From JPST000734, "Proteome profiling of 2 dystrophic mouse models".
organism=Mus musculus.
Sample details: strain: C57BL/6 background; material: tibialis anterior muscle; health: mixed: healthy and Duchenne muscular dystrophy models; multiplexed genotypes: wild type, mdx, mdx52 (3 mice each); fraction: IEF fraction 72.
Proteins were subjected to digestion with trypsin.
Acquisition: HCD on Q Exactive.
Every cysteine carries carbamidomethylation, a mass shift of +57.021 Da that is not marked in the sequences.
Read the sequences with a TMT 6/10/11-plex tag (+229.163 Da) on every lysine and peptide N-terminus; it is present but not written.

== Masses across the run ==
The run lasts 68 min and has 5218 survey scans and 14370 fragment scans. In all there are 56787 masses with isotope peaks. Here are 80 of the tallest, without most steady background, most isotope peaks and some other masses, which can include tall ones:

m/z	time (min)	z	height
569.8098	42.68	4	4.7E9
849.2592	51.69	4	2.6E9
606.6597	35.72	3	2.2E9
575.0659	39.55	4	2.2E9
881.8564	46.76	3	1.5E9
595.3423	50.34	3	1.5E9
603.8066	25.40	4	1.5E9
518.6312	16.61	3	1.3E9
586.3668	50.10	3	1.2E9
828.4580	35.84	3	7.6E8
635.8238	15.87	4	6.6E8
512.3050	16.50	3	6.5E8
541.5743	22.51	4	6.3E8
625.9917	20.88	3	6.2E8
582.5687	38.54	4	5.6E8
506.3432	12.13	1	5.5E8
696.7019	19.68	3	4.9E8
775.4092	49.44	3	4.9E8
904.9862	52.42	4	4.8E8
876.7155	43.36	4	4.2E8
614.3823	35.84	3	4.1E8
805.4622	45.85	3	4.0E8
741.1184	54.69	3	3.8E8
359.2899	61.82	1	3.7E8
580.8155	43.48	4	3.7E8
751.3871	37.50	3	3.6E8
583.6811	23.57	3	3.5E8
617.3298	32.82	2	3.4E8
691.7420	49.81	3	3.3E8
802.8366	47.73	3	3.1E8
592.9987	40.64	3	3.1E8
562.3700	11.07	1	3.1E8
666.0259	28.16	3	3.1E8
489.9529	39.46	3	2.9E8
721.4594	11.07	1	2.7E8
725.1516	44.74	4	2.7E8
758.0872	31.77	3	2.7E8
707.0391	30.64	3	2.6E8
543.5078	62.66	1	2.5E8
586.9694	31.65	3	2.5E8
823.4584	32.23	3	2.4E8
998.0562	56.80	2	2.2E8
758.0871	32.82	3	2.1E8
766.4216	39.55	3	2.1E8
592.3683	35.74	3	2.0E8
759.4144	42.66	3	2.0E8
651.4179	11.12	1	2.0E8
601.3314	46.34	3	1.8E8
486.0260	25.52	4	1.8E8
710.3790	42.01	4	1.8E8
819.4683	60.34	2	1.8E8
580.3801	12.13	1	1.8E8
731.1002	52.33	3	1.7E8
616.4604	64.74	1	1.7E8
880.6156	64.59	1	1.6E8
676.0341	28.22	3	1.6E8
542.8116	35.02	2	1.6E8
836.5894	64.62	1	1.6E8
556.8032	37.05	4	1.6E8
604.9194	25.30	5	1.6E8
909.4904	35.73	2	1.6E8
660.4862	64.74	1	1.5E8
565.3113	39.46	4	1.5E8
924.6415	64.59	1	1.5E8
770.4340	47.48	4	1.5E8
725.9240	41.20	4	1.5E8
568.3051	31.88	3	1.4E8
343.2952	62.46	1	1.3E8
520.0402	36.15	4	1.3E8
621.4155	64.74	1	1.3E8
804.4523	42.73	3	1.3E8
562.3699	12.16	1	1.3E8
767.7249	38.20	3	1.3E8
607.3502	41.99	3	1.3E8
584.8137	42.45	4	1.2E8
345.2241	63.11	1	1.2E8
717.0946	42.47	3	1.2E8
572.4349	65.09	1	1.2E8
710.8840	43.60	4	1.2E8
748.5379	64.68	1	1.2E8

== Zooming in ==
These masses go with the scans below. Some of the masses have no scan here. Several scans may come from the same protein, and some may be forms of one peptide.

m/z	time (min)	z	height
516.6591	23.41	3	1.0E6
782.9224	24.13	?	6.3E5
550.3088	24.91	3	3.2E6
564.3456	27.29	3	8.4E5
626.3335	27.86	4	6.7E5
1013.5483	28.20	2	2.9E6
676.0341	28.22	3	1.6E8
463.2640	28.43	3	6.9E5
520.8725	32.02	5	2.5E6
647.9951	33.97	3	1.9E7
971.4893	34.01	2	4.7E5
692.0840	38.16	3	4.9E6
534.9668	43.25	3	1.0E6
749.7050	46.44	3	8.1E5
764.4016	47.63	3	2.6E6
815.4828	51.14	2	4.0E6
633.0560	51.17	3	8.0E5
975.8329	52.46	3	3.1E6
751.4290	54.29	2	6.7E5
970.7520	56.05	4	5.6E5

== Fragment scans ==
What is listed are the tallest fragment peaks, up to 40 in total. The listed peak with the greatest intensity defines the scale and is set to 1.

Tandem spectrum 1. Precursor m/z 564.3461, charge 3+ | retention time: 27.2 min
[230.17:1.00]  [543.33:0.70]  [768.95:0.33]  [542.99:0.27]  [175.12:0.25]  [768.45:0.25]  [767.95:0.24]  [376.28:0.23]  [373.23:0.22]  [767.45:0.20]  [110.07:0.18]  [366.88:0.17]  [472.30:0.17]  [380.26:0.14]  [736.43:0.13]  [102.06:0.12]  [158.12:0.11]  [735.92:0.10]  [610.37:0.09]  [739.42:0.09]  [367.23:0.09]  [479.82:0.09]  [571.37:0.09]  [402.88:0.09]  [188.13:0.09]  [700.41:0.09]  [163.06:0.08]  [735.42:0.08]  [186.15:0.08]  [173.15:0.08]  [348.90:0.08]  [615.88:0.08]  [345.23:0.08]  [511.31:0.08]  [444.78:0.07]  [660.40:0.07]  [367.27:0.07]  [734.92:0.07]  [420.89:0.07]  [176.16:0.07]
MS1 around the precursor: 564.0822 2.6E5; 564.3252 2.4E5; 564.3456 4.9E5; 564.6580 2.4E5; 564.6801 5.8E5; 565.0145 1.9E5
Assignment: E(me)VVEEEKK 90%
Annotated peaks: 102.06 = immonium E; 230.17 = whole tag; 345.23 = a1; 367.27 = y2^2+; 373.23 = b1; 376.28 = y1; 472.30 = b2; 571.37 = b3; 610.37 = y6^2+; 700.41 = b4

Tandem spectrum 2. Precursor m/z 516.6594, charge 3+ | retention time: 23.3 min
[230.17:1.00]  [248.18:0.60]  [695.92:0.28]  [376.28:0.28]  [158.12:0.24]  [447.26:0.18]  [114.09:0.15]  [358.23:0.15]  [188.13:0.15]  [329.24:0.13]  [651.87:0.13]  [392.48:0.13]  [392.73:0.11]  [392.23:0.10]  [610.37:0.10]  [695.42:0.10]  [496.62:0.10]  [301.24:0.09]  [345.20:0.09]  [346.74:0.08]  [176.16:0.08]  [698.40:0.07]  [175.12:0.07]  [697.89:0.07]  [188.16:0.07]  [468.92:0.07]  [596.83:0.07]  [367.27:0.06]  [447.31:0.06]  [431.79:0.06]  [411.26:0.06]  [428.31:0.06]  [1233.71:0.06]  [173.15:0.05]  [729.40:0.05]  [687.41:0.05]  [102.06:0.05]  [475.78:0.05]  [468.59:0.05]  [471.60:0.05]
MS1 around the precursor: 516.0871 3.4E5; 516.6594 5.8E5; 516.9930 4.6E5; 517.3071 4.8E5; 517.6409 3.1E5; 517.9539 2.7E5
Relative to scan 1, the neutral mass is about 143.06 Da lighter. Shared peaks include that scan's y1, y2^2+ and y6^2+. Shifted by that mass: that scan's b2 to 329.24 (b1 here), b3 to 428.31 (b2 here).
Assignment: VVEEEKK 90%
Annotated peaks: 102.06 = immonium E; 230.17 = whole tag; 301.24 = a1; 329.24 = b1; 367.27 = y2^2+; 376.28 = y1; 428.31 = b2; 431.79 = y3^2+; 610.37 = y6^2+

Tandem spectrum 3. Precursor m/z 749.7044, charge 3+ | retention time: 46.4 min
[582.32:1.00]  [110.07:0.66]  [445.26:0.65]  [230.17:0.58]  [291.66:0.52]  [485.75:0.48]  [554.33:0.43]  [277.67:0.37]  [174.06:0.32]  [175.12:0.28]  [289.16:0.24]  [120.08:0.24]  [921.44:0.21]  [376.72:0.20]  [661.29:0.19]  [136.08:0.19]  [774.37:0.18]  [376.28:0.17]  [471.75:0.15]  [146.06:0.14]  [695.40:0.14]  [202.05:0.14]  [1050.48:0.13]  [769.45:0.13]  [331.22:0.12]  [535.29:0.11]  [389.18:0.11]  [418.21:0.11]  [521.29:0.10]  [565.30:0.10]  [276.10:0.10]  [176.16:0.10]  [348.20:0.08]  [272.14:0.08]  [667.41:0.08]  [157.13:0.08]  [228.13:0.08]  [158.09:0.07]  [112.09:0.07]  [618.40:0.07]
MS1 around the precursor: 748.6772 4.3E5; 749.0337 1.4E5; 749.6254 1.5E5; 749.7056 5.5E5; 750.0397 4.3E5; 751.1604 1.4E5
Assignment: TNHIGW(diox)VQEFLNEENR 90%
Annotated peaks: 110.07 = immonium H; 112.09 = immonium R-NH3; 120.08 = immonium F; 158.09 = y1-NH3; 175.12 = y1; 228.13 = int VQ; 230.17 = whole tag; 272.14 = y2-NH3; 276.10 = int GW(diox); 289.16 = y2; 291.66 = b3^2+; 331.22 = b1; 348.20 = b4^2+; 376.72 = b5^2+; 389.18 = int IGW(diox); 418.21 = y3; 445.26 = b2; 485.75 = b6^2+; 535.29 = b7^2+; 554.33 = a3; 565.30 = b3-NH3; 582.32 = b3; 661.29 = y5; 667.41 = a4; 695.40 = b4; 774.37 = y6; 921.44 = y7; 1050.48 = y8

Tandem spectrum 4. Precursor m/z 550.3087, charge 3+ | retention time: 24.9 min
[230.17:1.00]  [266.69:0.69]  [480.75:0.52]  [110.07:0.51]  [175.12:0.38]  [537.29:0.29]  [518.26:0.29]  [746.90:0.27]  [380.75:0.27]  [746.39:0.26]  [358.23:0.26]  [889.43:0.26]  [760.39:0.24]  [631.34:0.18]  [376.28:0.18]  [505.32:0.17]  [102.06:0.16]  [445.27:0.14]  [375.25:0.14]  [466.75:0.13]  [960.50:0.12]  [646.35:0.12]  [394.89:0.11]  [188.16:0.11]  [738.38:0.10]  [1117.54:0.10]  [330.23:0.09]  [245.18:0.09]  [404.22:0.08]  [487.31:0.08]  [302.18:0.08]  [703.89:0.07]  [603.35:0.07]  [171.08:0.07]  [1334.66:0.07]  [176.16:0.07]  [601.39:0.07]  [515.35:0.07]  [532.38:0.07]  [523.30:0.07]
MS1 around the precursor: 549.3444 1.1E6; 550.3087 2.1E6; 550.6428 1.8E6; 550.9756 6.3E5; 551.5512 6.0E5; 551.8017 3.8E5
Assignment: QCIEEVEKR 99%
Annotated peaks: 102.06 = immonium E; 175.12 = y1; 230.17 = whole tag; 266.69 = y2^2+; 330.23 = a1; 358.23 = b1; 380.75 = y4^2+; 445.27 = y5^2+; 487.31 = int EK; 515.35 = y2-NH3; 518.26 = b2; 532.38 = y2; 603.35 = a3; 631.34 = b3; 646.35 = y8^2+; 760.39 = b4; 889.43 = b5; 1117.54 = b7

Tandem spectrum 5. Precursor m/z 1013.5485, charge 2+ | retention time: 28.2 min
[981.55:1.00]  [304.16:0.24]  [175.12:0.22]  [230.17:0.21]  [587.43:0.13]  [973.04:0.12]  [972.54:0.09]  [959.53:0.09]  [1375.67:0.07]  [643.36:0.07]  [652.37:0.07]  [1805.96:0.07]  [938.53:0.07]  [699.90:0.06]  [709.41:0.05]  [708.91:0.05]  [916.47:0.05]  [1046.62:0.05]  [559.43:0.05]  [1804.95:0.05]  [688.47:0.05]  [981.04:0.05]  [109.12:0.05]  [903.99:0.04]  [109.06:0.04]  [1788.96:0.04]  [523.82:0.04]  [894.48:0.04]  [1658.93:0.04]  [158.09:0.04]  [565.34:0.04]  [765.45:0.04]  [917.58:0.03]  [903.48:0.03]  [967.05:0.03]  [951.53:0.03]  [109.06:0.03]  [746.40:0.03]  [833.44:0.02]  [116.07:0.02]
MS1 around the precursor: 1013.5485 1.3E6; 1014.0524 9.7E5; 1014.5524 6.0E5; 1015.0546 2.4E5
Assignment: KTGTAEM(ox)SSILEER 99%
Annotated peaks: 158.09 = y1-NH3; 175.12 = y1; 230.17 = whole tag; 304.16 = y2; 559.43 = a1; 587.43 = b1; 688.47 = b2; 746.40 = y6; 833.44 = y7; 916.47 = y8-CH4SO; 917.58 = b5; 981.55 = p-CH4SO^2+; 1046.62 = b6; 1375.67 = y13-CH4SO; 1658.93 = b12-CH4SO

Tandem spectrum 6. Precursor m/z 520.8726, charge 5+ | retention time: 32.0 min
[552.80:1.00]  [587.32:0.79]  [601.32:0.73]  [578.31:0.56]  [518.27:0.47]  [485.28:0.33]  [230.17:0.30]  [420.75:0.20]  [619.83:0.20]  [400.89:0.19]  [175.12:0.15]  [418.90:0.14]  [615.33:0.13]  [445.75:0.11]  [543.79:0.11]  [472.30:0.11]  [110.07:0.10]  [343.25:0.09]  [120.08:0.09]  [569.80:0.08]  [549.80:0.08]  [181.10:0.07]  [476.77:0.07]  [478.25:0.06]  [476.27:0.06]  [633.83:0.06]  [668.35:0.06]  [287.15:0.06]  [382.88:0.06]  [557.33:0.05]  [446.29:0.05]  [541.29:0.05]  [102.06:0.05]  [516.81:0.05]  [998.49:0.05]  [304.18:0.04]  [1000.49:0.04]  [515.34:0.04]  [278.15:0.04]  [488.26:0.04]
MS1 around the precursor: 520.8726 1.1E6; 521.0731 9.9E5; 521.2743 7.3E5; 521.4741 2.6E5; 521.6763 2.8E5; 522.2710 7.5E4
Assignment: LEDFRVDPPM(ox)GEEGNHKR 99%
Annotated peaks: 102.06 = immonium E; 110.07 = immonium H; 120.08 = immonium F; 175.12 = y1; 230.17 = whole tag; 304.18 = int FR; 343.25 = b1; 420.75 = y5^2+; 445.75 = b5^2+; 472.30 = b2; 476.27 = y6-H2O^2+; 485.28 = y6^2+; 518.27 = int DFRV; 543.79 = b7-H2O^2+; 549.80 = y7^2+; 552.80 = b7^2+; 569.80 = y8-NH3^2+; 578.31 = y8^2+; 587.32 = b3; 601.32 = b8^2+

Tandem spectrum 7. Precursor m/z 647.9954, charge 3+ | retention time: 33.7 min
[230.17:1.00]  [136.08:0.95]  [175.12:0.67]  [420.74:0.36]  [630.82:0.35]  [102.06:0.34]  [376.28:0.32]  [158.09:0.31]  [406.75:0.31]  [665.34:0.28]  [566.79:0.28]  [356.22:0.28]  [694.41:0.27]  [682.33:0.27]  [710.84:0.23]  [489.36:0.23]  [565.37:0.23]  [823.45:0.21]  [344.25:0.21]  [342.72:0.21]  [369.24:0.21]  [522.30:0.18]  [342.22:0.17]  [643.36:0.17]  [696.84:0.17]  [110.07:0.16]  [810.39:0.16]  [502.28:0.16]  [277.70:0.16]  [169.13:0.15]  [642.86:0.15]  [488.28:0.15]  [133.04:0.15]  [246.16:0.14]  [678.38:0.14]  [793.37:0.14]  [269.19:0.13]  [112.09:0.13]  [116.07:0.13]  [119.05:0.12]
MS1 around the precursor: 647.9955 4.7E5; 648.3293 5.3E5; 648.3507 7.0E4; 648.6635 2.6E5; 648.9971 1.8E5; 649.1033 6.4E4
Assignment: RPVEEYEQCYLAR 99%
Annotated peaks: 102.06 = immonium E; 112.09 = immonium R-NH3; 133.04 = immonium C(cam); 136.08 = immonium Y; 158.09 = y1-NH3; 175.12 = y1; 230.17 = whole tag; 246.16 = y2; 356.22 = b4^2+; 420.74 = b5^2+; 502.28 = b6^2+; 522.30 = y4; 565.37 = b3-NH3; 566.79 = b7^2+; 630.82 = b8^2+; 682.33 = y5; 694.41 = b4-NH3; 710.84 = b9^2+; 793.37 = y6-NH3; 810.39 = y6; 823.45 = b5-NH3

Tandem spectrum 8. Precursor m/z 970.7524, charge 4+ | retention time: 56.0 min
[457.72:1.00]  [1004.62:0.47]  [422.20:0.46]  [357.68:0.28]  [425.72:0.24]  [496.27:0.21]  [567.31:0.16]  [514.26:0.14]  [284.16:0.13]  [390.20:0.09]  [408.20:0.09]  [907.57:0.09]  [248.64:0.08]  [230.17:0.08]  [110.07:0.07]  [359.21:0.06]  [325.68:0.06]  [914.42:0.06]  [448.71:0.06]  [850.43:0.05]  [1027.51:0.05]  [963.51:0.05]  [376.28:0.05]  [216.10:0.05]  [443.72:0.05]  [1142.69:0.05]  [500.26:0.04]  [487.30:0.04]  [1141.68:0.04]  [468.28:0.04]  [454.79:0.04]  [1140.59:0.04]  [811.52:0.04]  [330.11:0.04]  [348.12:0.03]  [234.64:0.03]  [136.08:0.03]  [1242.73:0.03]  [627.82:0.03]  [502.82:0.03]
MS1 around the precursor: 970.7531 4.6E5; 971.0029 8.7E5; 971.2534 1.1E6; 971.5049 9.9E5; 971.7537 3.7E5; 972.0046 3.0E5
Assignment: EHAM(ox)EALLNTSTM(ox)EQATEYLLTHPPPIIGGVVR 90%
Annotated peaks: 110.07 = immonium H; 136.08 = immonium Y; 216.10 = int NT; 230.17 = whole tag; 248.64 = b2^2+; 284.16 = b3^2+; 330.11 = int AM(ox)E-H2O; 348.12 = int AM(ox)E; 357.68 = b4^2+; 359.21 = b1; 422.20 = b5^2+; 448.71 = b6-H2O^2+; 457.72 = b6^2+; 468.28 = a2; 487.30 = y5; 496.27 = b2; 502.82 = y10^2+; 514.26 = b7^2+; 567.31 = b3; 627.82 = b9^2+; 850.43 = b6-CH4SO; 907.57 = y9; 914.42 = b6; 963.51 = b7-CH4SO; 1004.62 = y10; 1027.51 = b7; 1140.59 = b8; 1141.68 = y11; 1142.69 = y11 isotope; 1242.73 = y12

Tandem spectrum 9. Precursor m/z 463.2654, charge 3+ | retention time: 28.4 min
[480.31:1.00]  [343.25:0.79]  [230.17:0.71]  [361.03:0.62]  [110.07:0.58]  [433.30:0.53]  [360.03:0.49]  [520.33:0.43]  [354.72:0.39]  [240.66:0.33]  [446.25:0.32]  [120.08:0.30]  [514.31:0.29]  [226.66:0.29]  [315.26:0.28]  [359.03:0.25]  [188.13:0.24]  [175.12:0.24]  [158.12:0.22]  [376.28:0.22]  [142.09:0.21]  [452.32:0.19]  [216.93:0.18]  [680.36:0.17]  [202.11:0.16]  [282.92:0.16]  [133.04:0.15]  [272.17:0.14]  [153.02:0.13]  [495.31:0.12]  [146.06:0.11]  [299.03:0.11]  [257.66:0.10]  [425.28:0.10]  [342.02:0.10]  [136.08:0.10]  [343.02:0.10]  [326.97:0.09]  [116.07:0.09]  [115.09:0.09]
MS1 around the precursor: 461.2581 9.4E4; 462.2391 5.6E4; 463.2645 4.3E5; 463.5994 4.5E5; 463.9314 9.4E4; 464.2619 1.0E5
Assignment: IHLDCSGK 99%
Annotated peaks: 110.07 = immonium H; 133.04 = immonium C(cam); 230.17 = whole tag; 240.66 = b2^2+; 315.26 = a1; 343.25 = b1; 354.72 = b4^2+; 376.28 = y1; 433.30 = y2; 452.32 = a2; 480.31 = b2; 520.33 = y3; 680.36 = y4

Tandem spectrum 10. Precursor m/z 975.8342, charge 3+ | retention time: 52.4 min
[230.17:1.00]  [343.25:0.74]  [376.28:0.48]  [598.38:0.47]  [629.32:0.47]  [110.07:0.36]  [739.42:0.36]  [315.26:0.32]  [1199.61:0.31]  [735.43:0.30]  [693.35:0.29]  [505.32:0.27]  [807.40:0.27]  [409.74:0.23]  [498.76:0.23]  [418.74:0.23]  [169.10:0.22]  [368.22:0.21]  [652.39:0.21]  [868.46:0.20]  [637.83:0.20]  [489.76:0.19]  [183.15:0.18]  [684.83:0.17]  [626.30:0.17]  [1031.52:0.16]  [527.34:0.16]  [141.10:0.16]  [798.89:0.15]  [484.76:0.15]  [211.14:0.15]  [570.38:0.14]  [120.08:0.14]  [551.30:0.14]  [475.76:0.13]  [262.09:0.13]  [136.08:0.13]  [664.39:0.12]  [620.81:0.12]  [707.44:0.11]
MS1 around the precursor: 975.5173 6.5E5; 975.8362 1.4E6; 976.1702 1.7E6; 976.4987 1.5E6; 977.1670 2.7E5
Assignment: LPSAHTCFNQLDLPAYESFEK 99%
Annotated peaks: 110.07 = immonium H; 120.08 = immonium F; 136.08 = immonium Y; 141.10 = int PA-CO; 169.10 = int PA; 183.15 = int LP-CO; 211.14 = int LP; 230.17 = whole tag; 262.09 = int TC; 315.26 = a1; 343.25 = b1; 368.22 = b5^2+; 376.28 = y1; 409.74 = b6-H2O^2+; 418.74 = b6^2+; 489.76 = b7-H2O^2+; 498.76 = b7^2+; 505.32 = y2; 527.34 = b3; 570.38 = a4; 598.38 = b4; 620.81 = b9-NH3^2+; 629.32 = b9^2+; 652.39 = y3; 684.83 = b10-NH3^2+; 693.35 = b10^2+; 707.44 = a5; 735.43 = b5; 739.42 = y4; 798.89 = b12-NH3^2+; 807.40 = b12^2+; 868.46 = y5; 1031.52 = y6; 1199.61 = y8

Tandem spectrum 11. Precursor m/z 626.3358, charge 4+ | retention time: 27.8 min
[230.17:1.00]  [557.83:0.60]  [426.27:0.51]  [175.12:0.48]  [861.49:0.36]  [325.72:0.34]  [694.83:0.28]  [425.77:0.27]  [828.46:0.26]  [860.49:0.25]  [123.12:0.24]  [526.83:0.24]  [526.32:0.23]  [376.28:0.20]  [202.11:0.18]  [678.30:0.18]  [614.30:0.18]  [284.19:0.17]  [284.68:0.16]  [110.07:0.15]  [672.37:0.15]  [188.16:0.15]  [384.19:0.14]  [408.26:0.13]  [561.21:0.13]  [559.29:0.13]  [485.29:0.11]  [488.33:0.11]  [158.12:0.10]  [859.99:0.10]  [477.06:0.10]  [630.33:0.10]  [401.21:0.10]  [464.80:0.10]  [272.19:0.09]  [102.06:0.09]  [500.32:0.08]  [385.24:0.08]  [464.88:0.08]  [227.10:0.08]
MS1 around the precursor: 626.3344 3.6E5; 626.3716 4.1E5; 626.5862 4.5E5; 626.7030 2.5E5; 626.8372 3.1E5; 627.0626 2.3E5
Assignment: NKGGLADCREN(deam)GVGITPER 85%
Annotated peaks: 102.06 = immonium E; 175.12 = y1; 230.17 = whole tag; 384.19 = y3-NH3; 401.21 = y3; 408.26 = b4^2+; 464.80 = b5^2+; 500.32 = b6^2+; 557.83 = b7^2+; 561.21 = int DCRE; 672.37 = y6; 694.83 = y12^2+; 828.46 = y8

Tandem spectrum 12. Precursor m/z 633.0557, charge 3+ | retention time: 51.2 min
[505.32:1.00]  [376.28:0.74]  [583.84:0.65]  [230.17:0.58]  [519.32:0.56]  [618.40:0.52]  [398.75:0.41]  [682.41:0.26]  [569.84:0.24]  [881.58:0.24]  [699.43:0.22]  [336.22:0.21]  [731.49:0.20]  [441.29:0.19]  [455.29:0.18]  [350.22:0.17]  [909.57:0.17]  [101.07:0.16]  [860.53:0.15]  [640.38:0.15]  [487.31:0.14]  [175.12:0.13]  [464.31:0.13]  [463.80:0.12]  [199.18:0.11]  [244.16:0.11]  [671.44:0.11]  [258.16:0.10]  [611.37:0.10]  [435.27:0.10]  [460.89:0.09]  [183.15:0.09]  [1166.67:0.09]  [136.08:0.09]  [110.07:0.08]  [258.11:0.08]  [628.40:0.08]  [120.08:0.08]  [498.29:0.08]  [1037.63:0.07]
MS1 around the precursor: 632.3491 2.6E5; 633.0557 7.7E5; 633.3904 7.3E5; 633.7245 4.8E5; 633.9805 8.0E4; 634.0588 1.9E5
Assignment: RELAPLQELIEK 99%
Annotated peaks: 101.07 = immonium Q; 230.17 = whole tag; 258.11 = int QE; 258.16 = b2^2+; 350.22 = b4^2+; 376.28 = y1; 398.75 = b5^2+; 455.29 = b6^2+; 487.31 = y2-H2O; 498.29 = b2-NH3; 505.32 = y2; 519.32 = b7^2+; 583.84 = b8^2+; 611.37 = b3-NH3; 618.40 = y3; 628.40 = b3; 640.38 = b9^2+; 671.44 = a4; 682.41 = b4-NH3; 699.43 = b4; 731.49 = y4; 860.53 = y5; 881.58 = a6; 909.57 = b6; 1037.63 = b7; 1166.67 = b8

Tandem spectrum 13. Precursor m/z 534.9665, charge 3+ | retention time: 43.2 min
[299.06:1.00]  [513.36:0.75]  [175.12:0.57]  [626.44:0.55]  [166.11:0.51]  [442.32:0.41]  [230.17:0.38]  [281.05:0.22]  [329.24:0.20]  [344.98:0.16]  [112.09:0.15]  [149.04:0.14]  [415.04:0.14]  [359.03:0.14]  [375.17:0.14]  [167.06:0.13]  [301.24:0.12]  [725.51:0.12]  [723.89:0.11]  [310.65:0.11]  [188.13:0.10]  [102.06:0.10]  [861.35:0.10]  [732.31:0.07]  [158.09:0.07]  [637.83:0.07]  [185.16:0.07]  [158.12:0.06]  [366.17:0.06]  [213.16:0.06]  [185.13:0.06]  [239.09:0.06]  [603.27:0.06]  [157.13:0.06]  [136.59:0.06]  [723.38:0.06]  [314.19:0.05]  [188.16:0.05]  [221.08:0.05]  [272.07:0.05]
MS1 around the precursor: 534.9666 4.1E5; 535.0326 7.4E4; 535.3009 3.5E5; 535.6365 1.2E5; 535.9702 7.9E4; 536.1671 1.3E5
Assignment: VLALVEECERR 99%
Annotated peaks: 102.06 = immonium E; 112.09 = immonium R-NH3; 157.13 = int LA-CO; 158.09 = y1-NH3; 166.11 = y2^2+; 175.12 = y1; 185.13 = int LA; 185.16 = int LV-CO; 213.16 = int LV; 230.17 = whole tag; 301.24 = a1; 310.65 = y4^2+; 314.19 = y2-NH3; 329.24 = b1; 366.17 = y5-H2O^2+; 375.17 = y5^2+; 442.32 = b2; 513.36 = b3; 603.27 = y4-NH3; 626.44 = b4; 637.83 = y10^2+; 725.51 = b5; 732.31 = y5-NH3; 861.35 = y6-NH3

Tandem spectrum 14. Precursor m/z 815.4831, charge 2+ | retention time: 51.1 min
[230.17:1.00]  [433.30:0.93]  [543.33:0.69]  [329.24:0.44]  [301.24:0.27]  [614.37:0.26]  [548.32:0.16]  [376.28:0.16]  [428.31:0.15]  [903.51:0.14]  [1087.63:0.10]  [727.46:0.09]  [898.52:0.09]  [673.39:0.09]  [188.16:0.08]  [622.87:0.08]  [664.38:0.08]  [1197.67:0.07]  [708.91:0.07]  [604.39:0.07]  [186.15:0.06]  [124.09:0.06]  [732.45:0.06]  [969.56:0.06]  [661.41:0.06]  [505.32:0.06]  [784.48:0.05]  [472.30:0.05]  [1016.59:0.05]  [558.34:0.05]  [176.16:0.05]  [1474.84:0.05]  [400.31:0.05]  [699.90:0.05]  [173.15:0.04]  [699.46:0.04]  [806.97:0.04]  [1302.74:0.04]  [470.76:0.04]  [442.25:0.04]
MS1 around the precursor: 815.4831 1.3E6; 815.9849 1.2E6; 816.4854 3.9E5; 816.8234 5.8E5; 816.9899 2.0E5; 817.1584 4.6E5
Assignment: VVDALGNAIDGK 99%
Annotated peaks: 230.17 = whole tag; 301.24 = a1; 329.24 = b1; 376.28 = y1; 400.31 = a2; 428.31 = b2; 433.30 = y2; 543.33 = b3; 548.32 = y3; 614.37 = b4; 661.41 = y4; 699.46 = a5; 727.46 = b5; 784.48 = b6; 806.97 = p-NH3^2+; 898.52 = b7; 903.51 = y7; 969.56 = b8; 1016.59 = y8; 1087.63 = y9; 1197.67 = b10

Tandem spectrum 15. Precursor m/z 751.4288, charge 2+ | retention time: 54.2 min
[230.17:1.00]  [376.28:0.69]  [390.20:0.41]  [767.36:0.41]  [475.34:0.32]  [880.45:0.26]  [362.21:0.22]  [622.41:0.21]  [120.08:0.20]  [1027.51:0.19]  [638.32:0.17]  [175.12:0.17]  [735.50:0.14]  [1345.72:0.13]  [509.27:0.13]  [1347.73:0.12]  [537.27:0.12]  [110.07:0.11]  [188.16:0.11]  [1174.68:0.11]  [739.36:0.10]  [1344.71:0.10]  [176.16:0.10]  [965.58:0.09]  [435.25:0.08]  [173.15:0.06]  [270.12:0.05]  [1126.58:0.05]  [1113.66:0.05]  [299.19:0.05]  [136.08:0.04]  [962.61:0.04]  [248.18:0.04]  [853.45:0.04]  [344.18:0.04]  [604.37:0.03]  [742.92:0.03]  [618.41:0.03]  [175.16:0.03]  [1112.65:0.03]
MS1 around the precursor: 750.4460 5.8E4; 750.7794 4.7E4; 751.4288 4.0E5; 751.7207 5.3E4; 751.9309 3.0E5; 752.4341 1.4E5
Assignment: CFTELFVK 99%
Annotated peaks: 120.08 = immonium F; 230.17 = whole tag; 344.18 = int TEL; 362.21 = a1; 376.28 = y1; 390.20 = b1; 475.34 = y2; 509.27 = a2; 537.27 = b2; 622.41 = y3; 638.32 = b3; 735.50 = y4; 739.36 = a4; 742.92 = p-NH3^2+; 767.36 = b4; 880.45 = b5; 965.58 = y6; 1027.51 = b6; 1112.65 = y7; 1126.58 = b7

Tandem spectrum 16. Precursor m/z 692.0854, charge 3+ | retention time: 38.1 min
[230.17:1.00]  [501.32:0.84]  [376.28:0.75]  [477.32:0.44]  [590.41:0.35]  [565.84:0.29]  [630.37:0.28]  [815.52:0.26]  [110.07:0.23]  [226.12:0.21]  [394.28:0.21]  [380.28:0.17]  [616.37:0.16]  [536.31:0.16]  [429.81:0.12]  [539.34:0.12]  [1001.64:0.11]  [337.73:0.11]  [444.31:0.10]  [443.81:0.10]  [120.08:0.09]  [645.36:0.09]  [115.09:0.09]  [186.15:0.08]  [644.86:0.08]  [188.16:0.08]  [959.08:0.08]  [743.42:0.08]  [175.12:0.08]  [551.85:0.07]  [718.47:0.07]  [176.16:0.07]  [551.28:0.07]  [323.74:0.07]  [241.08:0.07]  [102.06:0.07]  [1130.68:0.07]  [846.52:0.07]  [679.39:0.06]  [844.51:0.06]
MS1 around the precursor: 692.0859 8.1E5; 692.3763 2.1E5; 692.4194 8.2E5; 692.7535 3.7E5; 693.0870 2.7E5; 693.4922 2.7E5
Assignment: SKLVDEEPQLTK 99%
Annotated peaks: 102.06 = immonium E; 226.12 = int PQ; 230.17 = whole tag; 337.73 = b2^2+; 376.28 = y1; 394.28 = b3^2+; 443.81 = b4^2+; 444.31 = b4^2+ isotope; 477.32 = y2; 501.32 = b5^2+; 565.84 = b6^2+; 590.41 = y3; 630.37 = b7^2+; 718.47 = y4; 815.52 = y5; 1001.64 = b5; 1130.68 = b6

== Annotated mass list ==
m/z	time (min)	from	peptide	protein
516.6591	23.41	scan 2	VVEEEKK	Mybpc2 (or a close relative)
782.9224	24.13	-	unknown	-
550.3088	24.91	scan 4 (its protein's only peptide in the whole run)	QCIEEVEKR	Abr (rests on one peptide)
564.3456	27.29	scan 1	E(me)VVEEEKK	Mybpc2
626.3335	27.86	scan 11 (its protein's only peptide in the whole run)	NKGGLADCREN(deam)GVGITPER	Map4 (rests on one peptide)
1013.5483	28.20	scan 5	KTGTAEM(ox)SSILEER	Atp5f1a
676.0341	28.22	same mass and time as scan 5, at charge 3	KTGTAEM(ox)SSILEER	Atp5f1a
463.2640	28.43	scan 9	IHLDCSGK	Mybpc2
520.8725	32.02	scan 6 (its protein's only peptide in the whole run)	LEDFRVDPPM(ox)GEEGNHKR	Larp1 (rests on one peptide)
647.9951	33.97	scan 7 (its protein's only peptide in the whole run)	RPVEEYEQCYLAR	Inhca (rests on one peptide)
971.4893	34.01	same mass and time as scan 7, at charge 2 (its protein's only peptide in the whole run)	RPVEEYEQCYLAR	Inhca (rests on one peptide)
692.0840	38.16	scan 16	SKLVDEEPQLTK	Abcf2
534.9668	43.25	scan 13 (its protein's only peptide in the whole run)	VLALVEECERR	Tfip11 (rests on one peptide)
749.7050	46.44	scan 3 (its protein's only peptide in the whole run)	TNHIGW(diox)VQEFLNEENR	Fmnl1 (rests on one peptide)
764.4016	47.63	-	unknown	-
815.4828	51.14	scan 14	VVDALGNAIDGK	Atp5f1a
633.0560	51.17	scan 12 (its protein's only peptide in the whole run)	RELAPLQELIEK	Mob1a (or a close relative) (rests on one peptide)
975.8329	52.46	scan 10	LPSAHTCFNQLDLPAYESFEK	Huwe1
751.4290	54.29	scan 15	CFTELFVK	Mybpc2
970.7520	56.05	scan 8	EHAM(ox)EALLNTSTM(ox)EQATEYLLTHPPPIIGGVVR	Huwe1

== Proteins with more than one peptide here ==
- Scans 1, 2, 9 and 15: 4 peptides of Myosin-binding protein C, fast-type (Mybpc2, Q5XKE0). These scans cover residues 188-195, 330-337 and 536-543 of its 1136 residues. 1 of the peptides could also come from a close relative.
- Scans 5 and 14: 2 peptides of ATP synthase F(1) complex subunit alpha, mitochondrial (Atp5f1a, Q03265). These scans cover residues 45-58 and 150-161 of its 553 residues.
- Scans 8 and 10: 2 peptides of E3 ubiquitin-protein ligase HUWE1 (Huwe1, Q7TMY8). These scans cover residues 1333-1365 and 4338-4358 of its 4377 residues.